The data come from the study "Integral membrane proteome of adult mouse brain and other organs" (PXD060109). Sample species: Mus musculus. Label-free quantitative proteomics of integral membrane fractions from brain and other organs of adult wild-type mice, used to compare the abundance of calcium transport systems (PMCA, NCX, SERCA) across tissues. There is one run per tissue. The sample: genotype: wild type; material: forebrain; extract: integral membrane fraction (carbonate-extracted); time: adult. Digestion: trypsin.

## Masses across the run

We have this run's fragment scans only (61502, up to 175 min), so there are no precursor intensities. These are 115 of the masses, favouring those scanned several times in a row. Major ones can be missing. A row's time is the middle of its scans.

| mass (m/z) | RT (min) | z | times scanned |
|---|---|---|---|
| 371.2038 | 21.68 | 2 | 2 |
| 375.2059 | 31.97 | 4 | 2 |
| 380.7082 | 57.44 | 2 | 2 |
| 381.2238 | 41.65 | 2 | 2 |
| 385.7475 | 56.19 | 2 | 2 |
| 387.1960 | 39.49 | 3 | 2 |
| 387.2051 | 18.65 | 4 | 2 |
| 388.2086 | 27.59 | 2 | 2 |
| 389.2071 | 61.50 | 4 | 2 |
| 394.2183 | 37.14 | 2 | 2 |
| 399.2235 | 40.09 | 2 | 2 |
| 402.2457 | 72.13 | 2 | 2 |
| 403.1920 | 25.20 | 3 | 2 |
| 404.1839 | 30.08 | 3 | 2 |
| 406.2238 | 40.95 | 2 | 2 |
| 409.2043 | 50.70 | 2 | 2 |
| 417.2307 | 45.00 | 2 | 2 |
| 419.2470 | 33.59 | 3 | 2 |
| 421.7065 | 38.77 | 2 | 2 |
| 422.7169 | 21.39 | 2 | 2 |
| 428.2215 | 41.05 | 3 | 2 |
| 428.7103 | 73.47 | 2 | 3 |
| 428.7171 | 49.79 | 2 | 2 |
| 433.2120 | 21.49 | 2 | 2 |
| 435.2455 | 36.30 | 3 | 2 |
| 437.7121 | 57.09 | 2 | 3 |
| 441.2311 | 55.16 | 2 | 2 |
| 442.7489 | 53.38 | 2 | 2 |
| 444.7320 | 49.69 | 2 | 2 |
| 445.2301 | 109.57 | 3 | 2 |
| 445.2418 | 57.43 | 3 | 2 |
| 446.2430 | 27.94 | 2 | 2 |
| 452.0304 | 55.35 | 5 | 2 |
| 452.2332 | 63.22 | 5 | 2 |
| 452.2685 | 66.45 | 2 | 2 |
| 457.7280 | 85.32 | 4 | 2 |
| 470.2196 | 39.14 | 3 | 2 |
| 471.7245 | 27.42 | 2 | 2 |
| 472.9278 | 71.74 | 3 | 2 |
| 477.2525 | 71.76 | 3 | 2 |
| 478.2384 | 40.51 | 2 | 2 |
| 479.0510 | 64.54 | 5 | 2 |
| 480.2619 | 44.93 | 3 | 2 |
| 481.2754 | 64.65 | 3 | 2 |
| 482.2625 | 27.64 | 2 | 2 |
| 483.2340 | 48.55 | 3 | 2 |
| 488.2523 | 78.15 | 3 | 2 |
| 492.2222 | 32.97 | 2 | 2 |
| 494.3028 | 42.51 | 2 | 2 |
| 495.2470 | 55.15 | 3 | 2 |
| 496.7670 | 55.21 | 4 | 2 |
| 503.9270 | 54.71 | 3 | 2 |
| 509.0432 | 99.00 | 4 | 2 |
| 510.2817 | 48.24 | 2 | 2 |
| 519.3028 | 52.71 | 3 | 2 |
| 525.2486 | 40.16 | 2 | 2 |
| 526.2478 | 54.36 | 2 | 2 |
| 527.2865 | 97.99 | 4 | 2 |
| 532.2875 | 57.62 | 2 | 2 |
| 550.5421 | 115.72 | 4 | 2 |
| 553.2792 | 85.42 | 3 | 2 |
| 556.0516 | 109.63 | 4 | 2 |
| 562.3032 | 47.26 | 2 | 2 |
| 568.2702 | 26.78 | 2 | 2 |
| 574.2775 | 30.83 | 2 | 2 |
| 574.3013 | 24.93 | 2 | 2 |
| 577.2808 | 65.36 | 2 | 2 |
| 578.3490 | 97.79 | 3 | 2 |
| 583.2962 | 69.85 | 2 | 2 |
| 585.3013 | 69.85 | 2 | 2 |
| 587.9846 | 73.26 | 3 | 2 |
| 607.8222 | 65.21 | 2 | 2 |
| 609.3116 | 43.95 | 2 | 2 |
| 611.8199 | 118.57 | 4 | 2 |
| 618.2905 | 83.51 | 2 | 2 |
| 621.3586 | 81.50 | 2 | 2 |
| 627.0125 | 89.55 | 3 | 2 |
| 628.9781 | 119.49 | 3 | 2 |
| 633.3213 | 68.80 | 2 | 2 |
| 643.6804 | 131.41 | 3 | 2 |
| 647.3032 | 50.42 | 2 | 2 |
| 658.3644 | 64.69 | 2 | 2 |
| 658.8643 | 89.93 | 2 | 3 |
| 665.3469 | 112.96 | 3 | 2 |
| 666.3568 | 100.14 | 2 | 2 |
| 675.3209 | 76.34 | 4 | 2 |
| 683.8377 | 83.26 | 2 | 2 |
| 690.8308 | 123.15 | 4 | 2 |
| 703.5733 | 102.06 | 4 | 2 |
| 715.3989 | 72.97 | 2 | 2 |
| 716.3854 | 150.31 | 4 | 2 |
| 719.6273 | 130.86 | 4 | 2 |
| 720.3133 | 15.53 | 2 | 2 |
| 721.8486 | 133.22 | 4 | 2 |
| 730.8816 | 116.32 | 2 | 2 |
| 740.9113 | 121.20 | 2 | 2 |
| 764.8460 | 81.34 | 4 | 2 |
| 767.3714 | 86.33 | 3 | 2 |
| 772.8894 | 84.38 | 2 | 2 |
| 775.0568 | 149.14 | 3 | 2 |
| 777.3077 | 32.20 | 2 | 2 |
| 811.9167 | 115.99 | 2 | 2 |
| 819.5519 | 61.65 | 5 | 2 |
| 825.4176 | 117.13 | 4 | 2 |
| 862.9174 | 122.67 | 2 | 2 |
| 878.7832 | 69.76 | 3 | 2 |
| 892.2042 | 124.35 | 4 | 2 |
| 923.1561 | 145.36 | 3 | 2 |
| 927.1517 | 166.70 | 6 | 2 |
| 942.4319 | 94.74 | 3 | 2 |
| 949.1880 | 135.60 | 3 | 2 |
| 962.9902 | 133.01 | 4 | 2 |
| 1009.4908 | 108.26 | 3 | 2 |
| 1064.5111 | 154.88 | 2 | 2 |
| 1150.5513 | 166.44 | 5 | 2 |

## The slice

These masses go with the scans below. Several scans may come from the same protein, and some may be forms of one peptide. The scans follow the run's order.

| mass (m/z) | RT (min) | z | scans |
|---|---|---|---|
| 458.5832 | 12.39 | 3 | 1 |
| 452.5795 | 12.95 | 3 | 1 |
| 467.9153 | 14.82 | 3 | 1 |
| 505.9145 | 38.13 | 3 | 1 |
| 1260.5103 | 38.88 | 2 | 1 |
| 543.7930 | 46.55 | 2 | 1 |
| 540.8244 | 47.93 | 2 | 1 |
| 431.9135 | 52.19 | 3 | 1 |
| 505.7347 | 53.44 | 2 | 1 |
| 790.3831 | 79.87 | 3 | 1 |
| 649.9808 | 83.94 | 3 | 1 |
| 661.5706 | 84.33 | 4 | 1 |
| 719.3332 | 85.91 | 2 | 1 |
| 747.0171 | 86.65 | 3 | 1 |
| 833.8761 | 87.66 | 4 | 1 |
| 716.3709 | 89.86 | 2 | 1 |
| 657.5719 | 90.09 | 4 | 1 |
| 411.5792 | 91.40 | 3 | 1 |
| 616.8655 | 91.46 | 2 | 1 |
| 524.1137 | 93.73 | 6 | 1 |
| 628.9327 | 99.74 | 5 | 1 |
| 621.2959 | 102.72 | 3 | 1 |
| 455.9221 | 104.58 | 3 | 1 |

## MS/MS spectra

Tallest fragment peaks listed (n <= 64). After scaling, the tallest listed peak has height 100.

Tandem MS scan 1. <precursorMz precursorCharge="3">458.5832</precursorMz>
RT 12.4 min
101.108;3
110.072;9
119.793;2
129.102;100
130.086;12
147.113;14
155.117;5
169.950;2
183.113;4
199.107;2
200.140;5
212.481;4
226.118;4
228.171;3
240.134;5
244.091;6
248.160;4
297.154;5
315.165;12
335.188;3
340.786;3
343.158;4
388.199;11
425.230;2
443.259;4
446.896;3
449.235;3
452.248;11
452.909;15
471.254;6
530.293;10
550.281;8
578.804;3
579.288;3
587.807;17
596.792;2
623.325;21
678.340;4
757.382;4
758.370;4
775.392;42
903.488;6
Fragment ions:
101.11: a1
129.10: y1-H2O
130.09: y1-NH3
147.11: y1
183.11: b2-NH3
200.14: b2
226.12: internal PQ
228.17: internal VK
244.09: internal ADG
248.16: y2
297.15: b3-H2O
315.17: b3
335.19: y3
343.16: internal ADGV
388.20: y7^2
443.26: a5
449.24: y4
452.25: y8^2
452.91: parent-NH3^3
471.25: b5
530.29: y10^2
550.28: y5
578.80: y11-H2O^2
579.29: y11-NH3^2
587.81: y11^2
623.33: y12^2
678.34: y6
757.38: y7-H2O
758.37: y7-NH3
775.39: y7
903.49: y8
Sequences that fit:
* KADGVKPQTNSTK (confidence 99%)

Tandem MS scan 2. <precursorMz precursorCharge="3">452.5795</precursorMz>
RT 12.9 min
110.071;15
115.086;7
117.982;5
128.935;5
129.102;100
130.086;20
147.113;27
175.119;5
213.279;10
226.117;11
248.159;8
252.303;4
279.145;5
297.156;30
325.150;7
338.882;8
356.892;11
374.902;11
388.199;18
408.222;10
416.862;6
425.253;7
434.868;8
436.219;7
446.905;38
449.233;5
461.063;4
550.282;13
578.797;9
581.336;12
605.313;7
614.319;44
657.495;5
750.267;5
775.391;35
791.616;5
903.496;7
Relative to scan 1, the neutral mass is about 18.01 Da lighter. Recurring here: that scan's y1, y2, y4, y5, y7, y7^2 and y8. Moved by the same mass, divided by the ion's charge: that scan's b3 to 297.16, y11^2 to 578.80, y12^2 to 614.32.
Fragment ions:
129.10: y1-H2O
130.09: y1-NH3
147.11: y1
226.12: internal PQ
248.16: y2
279.15: b3-H2O
297.16: b3
325.15: internal AD[Dehydrated]GV
388.20: y7^2
436.22: b5-NH3
446.91: parent-NH3^3
449.23: y4
550.28: y5
578.80: y11^2
581.34: b6
605.31: b12^2
614.32: y12^2
775.39: y7
903.50: y8
Sequences that fit:
* KAD[Dehydrated]GVKPQTNSTK (confidence 90%)

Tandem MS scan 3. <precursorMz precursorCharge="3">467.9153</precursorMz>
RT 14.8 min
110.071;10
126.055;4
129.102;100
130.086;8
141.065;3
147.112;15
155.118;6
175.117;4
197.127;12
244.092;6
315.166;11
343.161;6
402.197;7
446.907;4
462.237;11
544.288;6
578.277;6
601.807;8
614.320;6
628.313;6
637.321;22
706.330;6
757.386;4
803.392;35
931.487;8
Fragment ions:
129.10: y1-H2O
130.09: y1-NH3
147.11: y1
244.09: internal ADG
315.17: b3
343.16: internal ADGV
402.20: y7^2
462.24: parent-NH3^3
544.29: y10^2
578.28: y5
601.81: y11^2
628.31: b12^2
637.32: y12^2
706.33: y6
803.39: y7
931.49: y8
Sequences that fit:
* KADGVKPQTNS[Formyl]TK (confidence 45%)
* KADGVKPQT[Formyl]NSTK (confidence 20%)
* KADGVKPQTNST[Formyl]K (confidence 20%)
The doubt is over which residue is modified.

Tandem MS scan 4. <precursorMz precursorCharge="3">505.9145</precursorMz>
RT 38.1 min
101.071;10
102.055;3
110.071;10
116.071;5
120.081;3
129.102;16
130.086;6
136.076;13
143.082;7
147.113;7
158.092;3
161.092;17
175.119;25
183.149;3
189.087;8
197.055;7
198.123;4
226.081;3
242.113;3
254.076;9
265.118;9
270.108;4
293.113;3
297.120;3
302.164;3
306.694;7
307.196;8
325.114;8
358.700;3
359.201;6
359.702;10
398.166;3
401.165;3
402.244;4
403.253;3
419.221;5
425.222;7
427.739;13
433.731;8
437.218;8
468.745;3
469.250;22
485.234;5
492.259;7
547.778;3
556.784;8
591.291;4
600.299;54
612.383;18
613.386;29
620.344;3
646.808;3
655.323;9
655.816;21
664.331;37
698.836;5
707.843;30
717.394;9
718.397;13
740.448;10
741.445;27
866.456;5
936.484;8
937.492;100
Fragment ions:
101.07: immonium Q
102.06: immonium E
110.07: immonium H
158.09: y1-NH3
161.09: a2
175.12: y1
189.09: b2
427.74: y6^2
492.26: y7^2
547.78: y8-H2O^2
556.78: y8^2
591.29: y9-H2O^2
600.30: y9^2
655.32: y10-H2O^2
655.82: y10-NH3^2
664.33: y10^2
698.84: y11-H2O^2
707.84: y11^2
Sequences that fit:
* TSQSEETRVWHR (confidence 99%)

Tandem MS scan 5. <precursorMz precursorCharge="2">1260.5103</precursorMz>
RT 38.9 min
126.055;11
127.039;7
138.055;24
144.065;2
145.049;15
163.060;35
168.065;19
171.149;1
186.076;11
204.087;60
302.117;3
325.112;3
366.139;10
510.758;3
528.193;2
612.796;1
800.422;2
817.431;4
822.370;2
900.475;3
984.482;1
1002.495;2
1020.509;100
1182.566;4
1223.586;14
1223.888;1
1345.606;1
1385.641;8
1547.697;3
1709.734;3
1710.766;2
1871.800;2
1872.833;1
Fragment ions: no assignments
Sequences that fit: none found

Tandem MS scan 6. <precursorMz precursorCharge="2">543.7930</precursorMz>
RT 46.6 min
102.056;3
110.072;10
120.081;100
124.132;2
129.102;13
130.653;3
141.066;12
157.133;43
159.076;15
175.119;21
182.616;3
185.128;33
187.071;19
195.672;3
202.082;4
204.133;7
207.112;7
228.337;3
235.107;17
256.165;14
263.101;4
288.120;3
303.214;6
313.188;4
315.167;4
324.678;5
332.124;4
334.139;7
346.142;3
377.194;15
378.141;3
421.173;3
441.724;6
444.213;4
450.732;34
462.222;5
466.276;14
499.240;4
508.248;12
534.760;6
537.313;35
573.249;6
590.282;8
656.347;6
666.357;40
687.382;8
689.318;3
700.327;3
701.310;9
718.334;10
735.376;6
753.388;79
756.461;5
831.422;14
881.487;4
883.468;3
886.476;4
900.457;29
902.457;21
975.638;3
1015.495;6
Fragment ions:
102.06: immonium E
129.10: y1-H2O
157.13: a2
185.13: b2
204.13: y2
256.17: b3
313.19: internal ALQ
315.17: y3-H2O
444.21: y4-H2O
462.22: y4
573.25: y5-NH3
590.28: y5
700.33: y6-H2O
701.31: y6-NH3
718.33: y6
831.42: y7
902.46: y8
Sequences that fit:
* ALALQQEEGK (confidence 99%)

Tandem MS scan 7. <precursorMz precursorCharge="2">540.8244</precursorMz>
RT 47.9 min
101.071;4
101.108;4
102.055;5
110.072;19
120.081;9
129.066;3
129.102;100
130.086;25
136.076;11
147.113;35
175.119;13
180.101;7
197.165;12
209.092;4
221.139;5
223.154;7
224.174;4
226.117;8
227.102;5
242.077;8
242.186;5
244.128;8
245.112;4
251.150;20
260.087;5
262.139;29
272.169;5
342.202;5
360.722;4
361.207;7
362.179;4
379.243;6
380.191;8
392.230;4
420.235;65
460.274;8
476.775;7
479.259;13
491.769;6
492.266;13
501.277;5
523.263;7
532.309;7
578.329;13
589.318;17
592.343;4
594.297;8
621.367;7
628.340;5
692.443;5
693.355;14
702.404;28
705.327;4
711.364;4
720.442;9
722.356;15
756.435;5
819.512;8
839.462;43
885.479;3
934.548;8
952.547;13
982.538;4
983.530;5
Fragment ions:
101.11: a1
102.06: immonium E
110.07: immonium H
129.10: y1-H2O
130.09: y1-NH3
147.11: y1
223.15: internal IH-CO
224.17: b2-H2O
242.19: b2
244.13: y2-H2O
245.11: y2-NH3
251.15: internal IH
262.14: y2
342.20: internal LEV
360.72: b6^2
361.21: y3
362.18: internal HLE-H2O
379.24: b3
380.19: internal HLE
420.24: y7^2
460.27: y4
476.78: y8^2
479.26: internal HLEV
532.31: parent-NH3^2
589.32: y5
621.37: b5
692.44: a6
702.40: y6
720.44: b6
819.51: b7
839.46: y7
934.55: b8
952.55: y8
Sequences that fit:
* KIHLEVVDK (confidence 99%)

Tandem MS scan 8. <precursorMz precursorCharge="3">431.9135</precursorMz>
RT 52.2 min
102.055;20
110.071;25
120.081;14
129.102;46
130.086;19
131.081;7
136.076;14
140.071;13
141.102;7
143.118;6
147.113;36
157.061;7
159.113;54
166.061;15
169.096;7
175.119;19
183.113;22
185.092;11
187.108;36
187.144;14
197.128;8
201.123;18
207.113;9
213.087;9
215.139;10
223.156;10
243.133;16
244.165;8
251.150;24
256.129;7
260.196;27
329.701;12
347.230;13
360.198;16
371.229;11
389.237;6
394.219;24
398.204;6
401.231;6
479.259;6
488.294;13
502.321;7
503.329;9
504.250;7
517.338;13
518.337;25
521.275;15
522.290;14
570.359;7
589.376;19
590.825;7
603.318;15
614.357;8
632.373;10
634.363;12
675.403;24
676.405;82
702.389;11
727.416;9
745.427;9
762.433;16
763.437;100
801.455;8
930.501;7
Fragment ions:
102.06: immonium E
110.07: immonium H
175.12: y1
223.16: a2
251.15: b2
360.20: y3
394.22: y10^3
401.23: y7^2
488.29: y4
522.29: y9^2
590.83: y10^2
603.32: y5
702.39: y6
801.46: y7
930.50: y8
Sequences that fit:
* IHLEVVDKANR (confidence 99%)

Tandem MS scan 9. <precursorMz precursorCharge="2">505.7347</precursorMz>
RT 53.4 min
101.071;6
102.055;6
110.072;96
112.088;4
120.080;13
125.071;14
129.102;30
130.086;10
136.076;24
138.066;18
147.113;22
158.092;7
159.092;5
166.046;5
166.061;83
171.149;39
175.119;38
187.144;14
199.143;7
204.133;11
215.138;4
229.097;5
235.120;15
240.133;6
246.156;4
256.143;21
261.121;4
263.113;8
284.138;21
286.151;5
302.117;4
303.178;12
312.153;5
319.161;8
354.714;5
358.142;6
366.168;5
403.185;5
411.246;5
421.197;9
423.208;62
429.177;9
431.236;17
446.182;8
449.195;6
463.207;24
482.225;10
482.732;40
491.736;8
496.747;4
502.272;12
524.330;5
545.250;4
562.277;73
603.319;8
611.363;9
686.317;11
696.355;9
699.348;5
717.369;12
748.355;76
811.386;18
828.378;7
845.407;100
Fragment ions:
101.07: immonium Q
110.07: immonium H
112.09: immonium R-NH3
138.07: a1
158.09: y1-NH3
159.09: immonium W
166.06: b1
175.12: y1
235.12: a2
256.14: internal PW-CO
263.11: b2
284.14: internal PW
286.15: y2-NH3
303.18: y2
366.17: y5-NH3^2
421.20: a3
423.21: y6^2
446.18: y3-NH3
449.20: b3
463.21: y3
545.25: y4-NH3
562.28: y4
748.36: y5
828.38: y6-NH3
845.41: y6
Sequences that fit:
* [Formyl]-HPWVC[Carbamidomethyl]QR (confidence 90%)

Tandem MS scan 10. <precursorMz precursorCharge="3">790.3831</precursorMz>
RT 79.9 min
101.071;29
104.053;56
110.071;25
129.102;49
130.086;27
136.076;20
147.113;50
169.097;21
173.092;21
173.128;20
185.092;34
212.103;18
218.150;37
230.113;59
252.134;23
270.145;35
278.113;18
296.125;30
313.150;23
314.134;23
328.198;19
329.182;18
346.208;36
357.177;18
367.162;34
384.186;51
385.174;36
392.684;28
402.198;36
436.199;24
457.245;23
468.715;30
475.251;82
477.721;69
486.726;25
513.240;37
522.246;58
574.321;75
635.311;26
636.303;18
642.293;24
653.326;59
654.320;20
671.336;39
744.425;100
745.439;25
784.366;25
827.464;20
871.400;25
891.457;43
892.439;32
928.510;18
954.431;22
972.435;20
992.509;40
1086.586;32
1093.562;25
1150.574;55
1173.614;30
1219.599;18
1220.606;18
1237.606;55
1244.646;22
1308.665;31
Fragment ions:
101.07: a1
104.05: immonium M
129.10: y1-H2O
130.09: y1-NH3
147.11: y1
169.10: internal AP
173.09: internal TA
212.10: b2-H2O
218.15: y2
230.11: b2
252.13: internal TAP-H2O
270.15: internal TAP
313.15: b3-H2O
314.13: b3-NH3
328.20: y3-H2O
329.18: y3-NH3
346.21: y3
357.18: internal VEQ
384.19: b4-H2O
385.17: b4-NH3
402.20: b4
457.25: y4-H2O
475.25: y4
574.32: y5
653.33: b7-H2O
671.34: b7
744.43: y7
827.46: y8-CH4SO
871.40: b9-H2O
891.46: y8
928.51: y9-CH4SO
992.51: y9
1086.59: y11-CH4SO
1093.56: y10
1150.57: y11
1173.61: y12-CH4SO
1219.60: y12-H2O
1220.61: y12-H2O+i
1237.61: y12
1244.65: y13-CH4SO
Sequences that fit:
* QTTAPATMSTAASGTTM[Oxidation]GLVEQAK (confidence 99%)

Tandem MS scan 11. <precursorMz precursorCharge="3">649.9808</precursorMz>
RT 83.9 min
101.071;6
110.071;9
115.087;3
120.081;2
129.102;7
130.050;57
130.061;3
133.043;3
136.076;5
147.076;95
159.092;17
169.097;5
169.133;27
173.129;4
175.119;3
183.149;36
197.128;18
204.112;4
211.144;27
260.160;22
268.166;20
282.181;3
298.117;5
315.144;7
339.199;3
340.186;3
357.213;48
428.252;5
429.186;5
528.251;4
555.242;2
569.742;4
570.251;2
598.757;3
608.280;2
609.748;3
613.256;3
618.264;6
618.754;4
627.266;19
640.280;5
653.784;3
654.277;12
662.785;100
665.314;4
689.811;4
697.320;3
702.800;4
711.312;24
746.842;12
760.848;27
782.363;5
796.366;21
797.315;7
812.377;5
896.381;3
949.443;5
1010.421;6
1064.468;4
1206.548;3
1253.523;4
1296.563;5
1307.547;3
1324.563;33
Fragment ions:
101.07: immonium Q
110.07: immonium H
120.08: immonium F
130.05: y1-NH3
133.04: immonium C(cam)
147.08: y1
159.09: immonium W
169.10: internal AP
169.13: internal PV-CO
183.15: internal PL-CO
197.13: internal PV
211.14: internal PL
260.16: y2
268.17: internal APV
282.18: internal APL
298.12: b2-NH3
315.14: b2
340.19: y3-NH3
357.21: y3
428.25: y4
429.19: b3
528.25: b4
555.24: b8^2
598.76: b9^2
618.26: b10-H2O^2
618.75: b10-NH3^2
627.27: b10^2
653.78: b11-H2O^2
654.28: b11-NH3^2
662.79: b11^2
665.31: b5
702.80: b12-NH3^2
711.31: b12^2
760.85: b13^2
796.37: b14^2
812.38: b6
949.44: b7
1253.52: b10
1296.56: a11
1307.55: b11-NH3
1324.56: b11
Sequences that fit:
* WQNVHFHC[Carbamidomethyl]SGAPVAPLQ (confidence 99%)

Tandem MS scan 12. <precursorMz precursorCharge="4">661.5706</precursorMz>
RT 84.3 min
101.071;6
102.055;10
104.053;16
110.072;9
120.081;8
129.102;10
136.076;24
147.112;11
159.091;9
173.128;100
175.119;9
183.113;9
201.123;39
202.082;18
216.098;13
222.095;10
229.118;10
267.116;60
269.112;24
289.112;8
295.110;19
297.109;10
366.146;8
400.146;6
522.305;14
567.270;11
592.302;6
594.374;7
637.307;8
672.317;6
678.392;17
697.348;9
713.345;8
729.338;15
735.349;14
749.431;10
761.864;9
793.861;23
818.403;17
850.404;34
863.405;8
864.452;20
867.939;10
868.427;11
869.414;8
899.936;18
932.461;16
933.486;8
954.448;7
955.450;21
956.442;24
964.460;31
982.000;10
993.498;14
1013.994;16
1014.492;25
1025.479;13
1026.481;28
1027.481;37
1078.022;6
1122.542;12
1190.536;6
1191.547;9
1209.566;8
Fragment ions:
101.07: immonium Q
102.06: immonium E
104.05: immonium M
110.07: immonium H
173.13: a2
175.12: y1
183.11: b2-H2O
201.12: b2
289.11: internal SNS
567.27: y14^3
592.30: y10^2
672.32: y11^2
729.34: y12^2
761.86: y13-CH4SO^2
793.86: y13^2
818.40: y14-CH4SO^2
850.40: y14^2
867.94: y15-CH4SO^2
899.94: y15^2
932.46: y16-CH4SO^2
955.45: y16-H2O^2
964.46: y16^2
1013.99: y17^2
1014.49: y17^2+i
1078.02: y18^2
Sequences that fit:
* SISNSQVEVLENC[Carbamidomethyl]GHSVVM[Oxidation]ERPR (confidence 99%)

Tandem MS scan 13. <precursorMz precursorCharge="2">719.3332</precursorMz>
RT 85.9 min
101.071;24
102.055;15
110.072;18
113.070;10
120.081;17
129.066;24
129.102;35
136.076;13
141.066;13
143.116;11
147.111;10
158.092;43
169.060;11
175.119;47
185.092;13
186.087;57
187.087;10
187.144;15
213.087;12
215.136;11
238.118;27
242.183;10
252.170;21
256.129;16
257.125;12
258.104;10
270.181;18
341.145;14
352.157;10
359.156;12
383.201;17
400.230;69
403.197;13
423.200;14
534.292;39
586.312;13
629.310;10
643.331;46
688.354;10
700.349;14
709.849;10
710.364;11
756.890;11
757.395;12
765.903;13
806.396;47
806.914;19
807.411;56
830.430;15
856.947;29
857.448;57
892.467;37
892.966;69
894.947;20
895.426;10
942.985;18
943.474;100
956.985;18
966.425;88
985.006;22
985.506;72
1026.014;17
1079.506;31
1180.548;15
Fragment ions:
101.07: a2
102.06: immonium E
129.07: b2
136.08: immonium Y
158.09: y1-NH3
175.12: y1
341.15: b4-H2O
359.16: b4
383.20: y3-NH3
400.23: y3
586.31: y4
643.33: y5
806.40: y6
966.43: y7
1079.51: y8
1180.55: y9
Sequences that fit:
* GAETLC[Carbamidomethyl]YGWPQR (confidence 99%)

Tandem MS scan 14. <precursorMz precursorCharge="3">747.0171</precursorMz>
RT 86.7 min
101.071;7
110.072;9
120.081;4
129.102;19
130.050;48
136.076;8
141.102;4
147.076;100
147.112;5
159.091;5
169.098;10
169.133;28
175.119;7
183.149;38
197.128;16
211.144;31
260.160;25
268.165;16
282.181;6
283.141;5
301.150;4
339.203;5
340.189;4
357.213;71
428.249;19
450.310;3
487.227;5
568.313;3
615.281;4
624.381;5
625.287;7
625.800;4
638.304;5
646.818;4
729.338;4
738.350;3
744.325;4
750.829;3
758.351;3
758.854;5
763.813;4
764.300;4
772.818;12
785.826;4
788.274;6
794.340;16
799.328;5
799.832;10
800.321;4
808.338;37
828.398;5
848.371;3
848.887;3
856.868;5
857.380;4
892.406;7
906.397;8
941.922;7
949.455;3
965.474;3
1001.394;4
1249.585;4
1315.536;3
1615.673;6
Against scan 11, the neutral mass is about 291.11 Da heavier. The peaks in common include that scan's y1, y2, y3 and y4. Shifted by that mass, divided by the ion's charge: scan 11's b10^2 to 772.82 (b13^2 here), b11 to 1615.67 (b14 here), b11^2 to 808.34 (b14^2 here), b12^2 to 856.87 (b15^2 here), b13^2 to 906.40 (b16^2 here).
Fragment ions:
101.07: immonium Q
110.07: immonium H
120.08: immonium F
130.05: y1-NH3
141.10: internal AP-CO
147.08: y1
159.09: immonium W
169.10: internal AP
169.13: internal PV-CO
183.15: internal PL-CO
197.13: internal PV
211.14: internal PL
260.16: y2
268.17: internal APV
282.18: internal APL
283.14: b3-H2O
301.15: b3
339.20: y3-H2O
340.19: y3-NH3
357.21: y3
428.25: y4
487.23: b4
615.28: b5
729.34: b6
763.81: b13-H2O^2
764.30: b13-NH3^2
772.82: b13^2
799.33: b14-H2O^2
799.83: b14-NH3^2
808.34: b14^2
828.40: b7
856.87: b15^2
906.40: b16^2
941.92: b17^2
1249.59: b10
1615.67: b14
Sequences that fit:
* DGKWQNVHFHC[Trioxidation]SGAPVAPLQ (confidence 85%)
* anything else (confidence 15%)

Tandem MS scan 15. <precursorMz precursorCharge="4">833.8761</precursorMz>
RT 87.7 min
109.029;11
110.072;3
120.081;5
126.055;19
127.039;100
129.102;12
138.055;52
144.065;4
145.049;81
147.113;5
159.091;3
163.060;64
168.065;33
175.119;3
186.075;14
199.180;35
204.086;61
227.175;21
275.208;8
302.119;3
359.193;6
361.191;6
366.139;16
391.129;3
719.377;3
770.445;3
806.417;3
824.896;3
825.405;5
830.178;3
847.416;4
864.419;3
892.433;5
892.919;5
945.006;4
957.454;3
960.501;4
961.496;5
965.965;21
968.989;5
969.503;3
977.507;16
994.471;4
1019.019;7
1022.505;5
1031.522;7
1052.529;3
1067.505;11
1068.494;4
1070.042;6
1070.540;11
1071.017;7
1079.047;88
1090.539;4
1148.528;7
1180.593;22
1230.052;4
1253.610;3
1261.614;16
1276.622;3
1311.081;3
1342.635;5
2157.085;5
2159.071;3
Fragment ions:
110.07: immonium H
120.08: immonium F
129.10: y1-H2O
138.06: HexNAc fragment
144.07: HexNAc fragment
147.11: y1
168.07: HexNAc-2H2O
186.08: HexNAc-H2O
199.18: a2
204.09: HexNAc
227.18: b2
275.21: y2
366.14: HexHexNAc
864.42: y14^2
977.51: Y0^2
1079.05: Y1^2
1180.59: Y2^2
1261.61: Y3^2
1342.64: Y4^2
2157.09: Y1
Sequences that fit:
* LLFFDNYEHN[Glycan:HexNAc2Hex6]TSVVKK (confidence 90%)

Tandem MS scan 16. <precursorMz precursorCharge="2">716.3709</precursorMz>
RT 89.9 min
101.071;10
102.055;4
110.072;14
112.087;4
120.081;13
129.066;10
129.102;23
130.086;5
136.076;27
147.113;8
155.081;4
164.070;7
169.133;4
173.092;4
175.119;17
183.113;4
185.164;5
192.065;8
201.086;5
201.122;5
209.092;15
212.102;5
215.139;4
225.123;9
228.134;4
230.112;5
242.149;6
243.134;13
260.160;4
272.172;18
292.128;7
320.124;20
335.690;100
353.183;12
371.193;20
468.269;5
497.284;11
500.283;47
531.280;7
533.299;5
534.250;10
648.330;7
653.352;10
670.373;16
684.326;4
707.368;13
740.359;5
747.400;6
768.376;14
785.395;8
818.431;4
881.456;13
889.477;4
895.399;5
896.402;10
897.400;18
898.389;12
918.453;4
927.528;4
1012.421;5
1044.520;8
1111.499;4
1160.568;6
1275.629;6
Fragment ions:
101.07: immonium Q
112.09: immonium R-NH3
136.08: immonium Y
175.12: y1
212.10: internal TQ-H2O
215.14: a2
225.12: b2-H2O
230.11: internal TQ
243.13: b2
272.17: y2
292.13: internal QY
335.69: y6^2
353.18: b3-H2O
371.19: b3
468.27: y4-NH3
531.28: y9^2
534.25: b4
653.35: y6-NH3
670.37: y6
707.37: parent-H2O^2
768.38: y7-NH3
785.40: y7
881.46: y8-NH3
1044.52: y9-NH3
1160.57: b10
Sequences that fit:
* [Formyl]-LTQYIDGQGRPR (confidence 85%)
* anything else (confidence 15%)

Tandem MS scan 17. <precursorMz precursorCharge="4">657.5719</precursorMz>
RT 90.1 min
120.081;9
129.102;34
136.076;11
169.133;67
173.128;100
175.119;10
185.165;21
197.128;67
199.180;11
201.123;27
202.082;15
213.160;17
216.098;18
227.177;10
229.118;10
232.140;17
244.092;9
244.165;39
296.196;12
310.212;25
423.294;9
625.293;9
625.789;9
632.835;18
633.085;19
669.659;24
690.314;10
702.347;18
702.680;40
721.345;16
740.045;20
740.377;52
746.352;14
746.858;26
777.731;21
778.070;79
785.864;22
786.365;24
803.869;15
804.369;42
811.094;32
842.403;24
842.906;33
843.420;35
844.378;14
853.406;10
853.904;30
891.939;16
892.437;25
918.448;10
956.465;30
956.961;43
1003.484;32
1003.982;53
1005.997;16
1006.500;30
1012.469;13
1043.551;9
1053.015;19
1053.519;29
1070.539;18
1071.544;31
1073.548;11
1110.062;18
Against scan 12, the neutral mass is about 15.99 Da lighter. Recurring here: that scan's b2 and y1. Shifted by that mass, divided by the ion's charge: that scan's y12^2 to 721.35, y13^2 to 785.86, y14^2 to 842.40, y15^2 to 891.94, y16^2 to 956.47.
Fragment ions:
173.13: a2
175.12: y1
201.12: b2
721.35: y12^2
785.86: y13^2
786.37: y13^2+i
842.40: y14^2
842.91: y14^2+i
891.94: y15^2
892.44: y15^2+i
956.47: y16^2
956.96: y16^2+i
1006.00: y17^2
1006.50: y17^2+i
Sequences that fit:
* SISNSQVEVLENC[Carbamidomethyl]GHSVVMERPR (confidence 90%)

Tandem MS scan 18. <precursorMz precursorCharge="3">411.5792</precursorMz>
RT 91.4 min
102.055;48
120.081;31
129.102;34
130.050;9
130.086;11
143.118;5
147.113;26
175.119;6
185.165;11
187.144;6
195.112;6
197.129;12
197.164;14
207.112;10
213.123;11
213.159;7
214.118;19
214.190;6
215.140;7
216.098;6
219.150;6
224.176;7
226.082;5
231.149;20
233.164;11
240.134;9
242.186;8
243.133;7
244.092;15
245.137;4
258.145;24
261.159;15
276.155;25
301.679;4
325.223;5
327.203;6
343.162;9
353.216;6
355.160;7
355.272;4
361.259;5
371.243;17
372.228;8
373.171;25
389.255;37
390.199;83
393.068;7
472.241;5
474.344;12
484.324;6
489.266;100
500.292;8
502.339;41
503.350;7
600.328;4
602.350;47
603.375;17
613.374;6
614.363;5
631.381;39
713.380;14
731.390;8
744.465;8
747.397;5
Fragment ions:
102.06: immonium E
120.08: immonium F
129.10: y1-H2O
130.09: y1-NH3
147.11: y1
185.17: internal IV-CO
213.16: internal IV
214.12: internal VN
214.19: a2
215.14: internal LE-CO
216.10: internal NE-CO
224.18: b2-H2O
226.08: internal NE-H2O
233.16: internal LF-CO
242.19: b2
243.13: internal LE
244.09: internal NE
245.14: y4^2
258.15: y2-H2O
261.16: internal LF
276.16: y2
301.68: y5^2
327.20: internal IVN
343.16: internal VNE
361.26: a3
371.24: b3-H2O
372.23: b3-NH3
373.17: y3-NH3
389.26: b3
390.20: y3
472.24: y4-NH3
474.34: a4
484.32: b4-H2O
489.27: y4
502.34: b4
602.35: y5
613.37: b5-H2O
631.38: b5
713.38: y6-H2O
731.39: y6
744.47: b6
Sequences that fit:
* KLFLEIVNEK (confidence 99%)

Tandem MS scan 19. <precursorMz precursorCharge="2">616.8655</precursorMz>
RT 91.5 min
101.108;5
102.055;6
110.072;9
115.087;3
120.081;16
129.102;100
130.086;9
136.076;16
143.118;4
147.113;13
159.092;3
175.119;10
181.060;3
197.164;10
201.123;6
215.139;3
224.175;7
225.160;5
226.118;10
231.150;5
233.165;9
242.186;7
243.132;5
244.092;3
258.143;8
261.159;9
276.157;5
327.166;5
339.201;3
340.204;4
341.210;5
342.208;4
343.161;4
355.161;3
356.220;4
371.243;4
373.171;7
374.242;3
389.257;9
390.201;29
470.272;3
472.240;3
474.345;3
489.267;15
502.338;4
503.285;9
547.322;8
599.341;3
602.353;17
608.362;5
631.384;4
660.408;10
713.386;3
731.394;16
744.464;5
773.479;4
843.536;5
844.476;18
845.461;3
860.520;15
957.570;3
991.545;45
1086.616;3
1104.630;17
Same neutral mass as scan 18, at another charge and at about the same time. The peaks in common include that scan's b5, b6, y1, y2, y3, y4, y5 and y6.
Fragment ions:
101.11: a1
102.06: immonium E
120.08: immonium F
129.10: y1-H2O
130.09: y1-NH3
147.11: y1
215.14: internal LE-CO
224.18: b2-H2O
225.16: b2-NH3
233.17: internal LF-CO
242.19: b2
243.13: internal LE
244.09: internal NE
258.14: y2-H2O
261.16: internal LF
276.16: y2
343.16: internal VNE
356.22: internal LEI
371.24: b3-H2O
373.17: y3-NH3
374.24: internal LFL
389.26: b3
390.20: y3
472.24: y4-NH3
474.35: a4
489.27: y4
502.34: b4
503.29: internal LFLE
602.35: y5
608.36: parent-NH3^2
631.38: b5
713.39: y6-H2O
731.39: y6
744.46: b6
843.54: b7
844.48: y7
957.57: b8
991.55: y8
1086.62: b9
1104.63: y9
Sequences that fit:
* KLFLEIVNEK (confidence 99%)

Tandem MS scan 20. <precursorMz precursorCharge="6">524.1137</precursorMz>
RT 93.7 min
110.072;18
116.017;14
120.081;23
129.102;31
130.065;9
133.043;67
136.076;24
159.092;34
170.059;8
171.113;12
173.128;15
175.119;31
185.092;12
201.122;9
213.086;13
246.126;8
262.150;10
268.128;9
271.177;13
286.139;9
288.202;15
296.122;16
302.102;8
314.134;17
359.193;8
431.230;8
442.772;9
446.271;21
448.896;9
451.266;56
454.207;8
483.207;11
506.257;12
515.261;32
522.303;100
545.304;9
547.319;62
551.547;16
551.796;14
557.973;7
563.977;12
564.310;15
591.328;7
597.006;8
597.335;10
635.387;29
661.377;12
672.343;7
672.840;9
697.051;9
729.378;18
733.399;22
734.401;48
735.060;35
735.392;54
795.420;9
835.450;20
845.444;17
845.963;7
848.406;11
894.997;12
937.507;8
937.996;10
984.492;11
Fragment ions:
110.07: immonium H
133.04: immonium C(cam)
136.08: immonium Y
175.12: y1
262.15: b5-NH3^2
271.18: y2-NH3
288.20: y2
431.23: b8-H2O^2
451.27: y3
522.30: y4
563.98: b15^3
564.31: b15^3+i
597.01: b16^3
597.34: b16^3+i
635.39: y5
735.06: b20^3
735.39: b20^3+i
795.42: y6
895.00: b16^2
Sequences that fit:
* NSKPIHTTILNPHVHVIGEDAAC[Carbamidomethyl]IAYIR (confidence 90%)

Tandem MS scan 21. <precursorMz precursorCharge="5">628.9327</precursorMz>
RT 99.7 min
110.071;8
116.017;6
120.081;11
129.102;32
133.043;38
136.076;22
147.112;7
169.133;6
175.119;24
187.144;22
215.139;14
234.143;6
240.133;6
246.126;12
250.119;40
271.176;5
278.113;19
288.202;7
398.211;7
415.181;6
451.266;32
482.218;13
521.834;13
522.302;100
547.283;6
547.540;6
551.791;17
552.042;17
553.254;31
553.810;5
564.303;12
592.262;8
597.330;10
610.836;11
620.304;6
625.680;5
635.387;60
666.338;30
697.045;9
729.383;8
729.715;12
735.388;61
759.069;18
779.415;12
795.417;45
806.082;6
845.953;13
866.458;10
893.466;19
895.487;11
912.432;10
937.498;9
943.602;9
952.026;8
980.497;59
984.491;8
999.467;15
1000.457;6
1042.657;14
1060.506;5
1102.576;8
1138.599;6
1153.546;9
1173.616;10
Against scan 20, the neutral mass is about 0.99 Da heavier. The peaks in common include scan 20's y1, y2, y3, y4, y5 and y6. Shifted by that mass, divided by the ion's charge: scan 20's b15^3 to 564.30, b16^2 to 895.49, b16^3 to 597.33, b20^3 to 735.39.
Fragment ions:
110.07: immonium H
133.04: immonium C(cam)
136.08: immonium Y
175.12: y1
187.14: internal TI-CO
215.14: internal TI
271.18: y2-NH3
288.20: y2
398.21: y6^2
415.18: internal IGED
451.27: y3
522.30: y4
553.81: b10^2
564.30: b15^3
597.33: b16^3
610.84: b11^2
635.39: y5
697.05: b19^3
735.39: b20^3
759.07: b21^3
779.42: b7
795.42: y6
845.95: b15^2
866.46: y7
895.49: b16^2
937.50: y8
952.03: b17^2
1102.58: b20^2
1173.62: b22^2
Sequences that fit:
* N[Deamidated]SKPIHTTILNPHVHVIGEDAAC[Carbamidomethyl]IAYIR (confidence 85%)
* NSKPIHTTILN[Deamidated]PHVHVIGEDAAC[Carbamidomethyl]IAYIR (confidence 5%)
The doubt is over which residue is modified.

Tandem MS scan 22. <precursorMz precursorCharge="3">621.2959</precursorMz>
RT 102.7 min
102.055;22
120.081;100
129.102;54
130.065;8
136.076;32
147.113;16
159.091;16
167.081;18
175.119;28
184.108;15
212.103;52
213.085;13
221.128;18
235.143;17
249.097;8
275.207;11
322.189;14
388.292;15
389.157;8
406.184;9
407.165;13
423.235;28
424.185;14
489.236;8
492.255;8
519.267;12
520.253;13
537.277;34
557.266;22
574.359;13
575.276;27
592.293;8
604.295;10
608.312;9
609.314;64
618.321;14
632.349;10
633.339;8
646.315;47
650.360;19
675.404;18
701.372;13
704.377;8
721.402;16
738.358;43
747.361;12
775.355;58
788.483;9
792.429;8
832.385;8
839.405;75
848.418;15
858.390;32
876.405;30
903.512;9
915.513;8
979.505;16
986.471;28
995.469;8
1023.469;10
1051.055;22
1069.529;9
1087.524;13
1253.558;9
Fragment ions:
102.06: immonium E
120.08: immonium F
159.09: immonium W
175.12: y1
322.19: y2
423.24: y3
557.27: b5-H2O
575.28: b5
592.29: y4-NH3
609.31: y4
618.32: a6
646.32: b6
738.36: y5
747.36: a7
775.36: b7
839.41: y6
858.39: b8-H2O
876.41: b8
986.47: y7
1023.47: b9
1087.52: y8
1253.56: b11
Sequences that fit:
* RSETTAETFTEWTFR (confidence 99%)

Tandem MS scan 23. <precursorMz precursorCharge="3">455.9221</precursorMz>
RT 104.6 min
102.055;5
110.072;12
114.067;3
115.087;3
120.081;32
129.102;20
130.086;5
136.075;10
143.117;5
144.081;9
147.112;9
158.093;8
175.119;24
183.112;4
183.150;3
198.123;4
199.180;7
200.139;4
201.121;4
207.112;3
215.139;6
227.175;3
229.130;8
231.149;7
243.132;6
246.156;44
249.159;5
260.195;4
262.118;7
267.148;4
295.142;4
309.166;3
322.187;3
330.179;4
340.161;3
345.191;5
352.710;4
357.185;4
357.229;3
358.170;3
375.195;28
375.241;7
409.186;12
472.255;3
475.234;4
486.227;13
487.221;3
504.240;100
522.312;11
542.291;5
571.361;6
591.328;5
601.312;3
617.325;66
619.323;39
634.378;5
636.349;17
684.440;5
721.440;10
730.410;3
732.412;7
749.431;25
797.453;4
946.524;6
Fragment ions:
102.06: immonium E
120.08: immonium F
158.09: y1-NH3
175.12: y1
199.18: internal IL-CO
215.14: internal LE-CO
227.18: internal IL
229.13: y2-NH3
243.13: internal LE
246.16: y2
262.12: internal FN
267.15: internal FF-CO
295.14: internal FF
309.17: y5^2
357.19: y3-H2O
357.23: b3-H2O
358.17: y3-NH3
375.20: y3
375.24: b3
409.19: internal FFN
486.23: y4-H2O
504.24: y4
522.31: b4
617.33: y5
636.35: b5
721.44: a6
730.41: y6
732.41: b6-NH3
749.43: b6
Sequences that fit:
* KVFFNILEEAR (confidence 99%)

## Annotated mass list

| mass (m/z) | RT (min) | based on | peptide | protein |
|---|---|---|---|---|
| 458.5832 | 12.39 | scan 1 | KADGVKPQTNSTK | Camk2b |
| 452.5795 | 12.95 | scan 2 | KAD[Dehydrated]GVKPQTNSTK | Camk2b |
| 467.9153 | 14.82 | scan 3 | KADGVKPQTNS[Formyl]TK (site uncertain) | Camk2b |
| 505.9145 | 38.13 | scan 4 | TSQSEETRVWHR | Camk2b (or a close relative) |
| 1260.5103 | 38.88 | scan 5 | no label | - |
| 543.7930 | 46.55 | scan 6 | ALALQQEEGK | Bcs1l |
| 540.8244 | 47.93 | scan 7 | KIHLEVVDK | Scn1b |
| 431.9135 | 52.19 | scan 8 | IHLEVVDKANR | Scn1b |
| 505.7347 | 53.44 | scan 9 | [Formyl]-HPWVC[Carbamidomethyl]QR | Camk2b (or a close relative) |
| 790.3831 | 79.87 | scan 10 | QTTAPATMSTAASGTTM[Oxidation]GLVEQAK | Camk2b |
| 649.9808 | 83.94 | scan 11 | WQNVHFHC[Carbamidomethyl]SGAPVAPLQ | Camk2b |
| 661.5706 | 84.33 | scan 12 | SISNSQVEVLENC[Carbamidomethyl]GHSVVM[Oxidation]ERPR | Abhd6 |
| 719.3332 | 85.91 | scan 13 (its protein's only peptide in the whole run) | GAETLC[Carbamidomethyl]YGWPQR | Psd (rests on one peptide) |
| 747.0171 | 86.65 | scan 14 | DGKWQNVHFHC[Trioxidation]SGAPVAPLQ | Camk2b |
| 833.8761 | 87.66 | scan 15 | LLFFDNYEHN[Glycan:HexNAc2Hex6]TSVVKK | Scn1b |
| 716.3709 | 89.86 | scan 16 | [Formyl]-LTQYIDGQGRPR | Camk2b (or a close relative) |
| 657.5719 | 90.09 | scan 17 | SISNSQVEVLENC[Carbamidomethyl]GHSVVMERPR | Abhd6 |
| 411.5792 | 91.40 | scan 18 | KLFLEIVNEK | Abhd6 |
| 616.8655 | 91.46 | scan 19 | KLFLEIVNEK | Abhd6 |
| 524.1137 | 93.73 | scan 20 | NSKPIHTTILNPHVHVIGEDAAC[Carbamidomethyl]IAYIR | Camk2b (or a close relative) |
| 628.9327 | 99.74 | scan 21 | N[Deamidated]SKPIHTTILNPHVHVIGEDAAC[Carbamidomethyl]IAYIR (site uncertain) | Camk2b (or a close relative) |
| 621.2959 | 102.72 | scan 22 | RSETTAETFTEWTFR | Scn1b |
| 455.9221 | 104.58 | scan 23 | KVFFNILEEAR | Bcs1l |

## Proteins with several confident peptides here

- Scans 1, 2, 3, 4, 9, 10, 11, 14, 16, 20 and 21: 8 peptides of Calcium/calmodulin-dependent protein kinase type II subunit beta (Camk2b, P28652). These scans cover residues 269-275, 319-342, 348-360, 470-521 and 523-542 of its 542 residues. 4 of the peptides could also come from a close relative.
- Scans 6 and 23: 2 peptides of Mitochondrial chaperone BCS1 (Bcs1l, Q9CZP5). These scans cover residues 145-165 of its 418 residues.
- Scans 7, 8, 15 and 22: 4 peptides of Sodium channel regulatory subunit beta-1 (Scn1b, P97952). These scans cover residues 46-60 and 126-152 of its 218 residues.
- Scans 12, 17, 18 and 19: 2 peptides of Monoacylglycerol lipase ABHD6 (Abhd6, Q8R2Y0). These scans cover residues 245-254 and 292-314 of its 336 residues.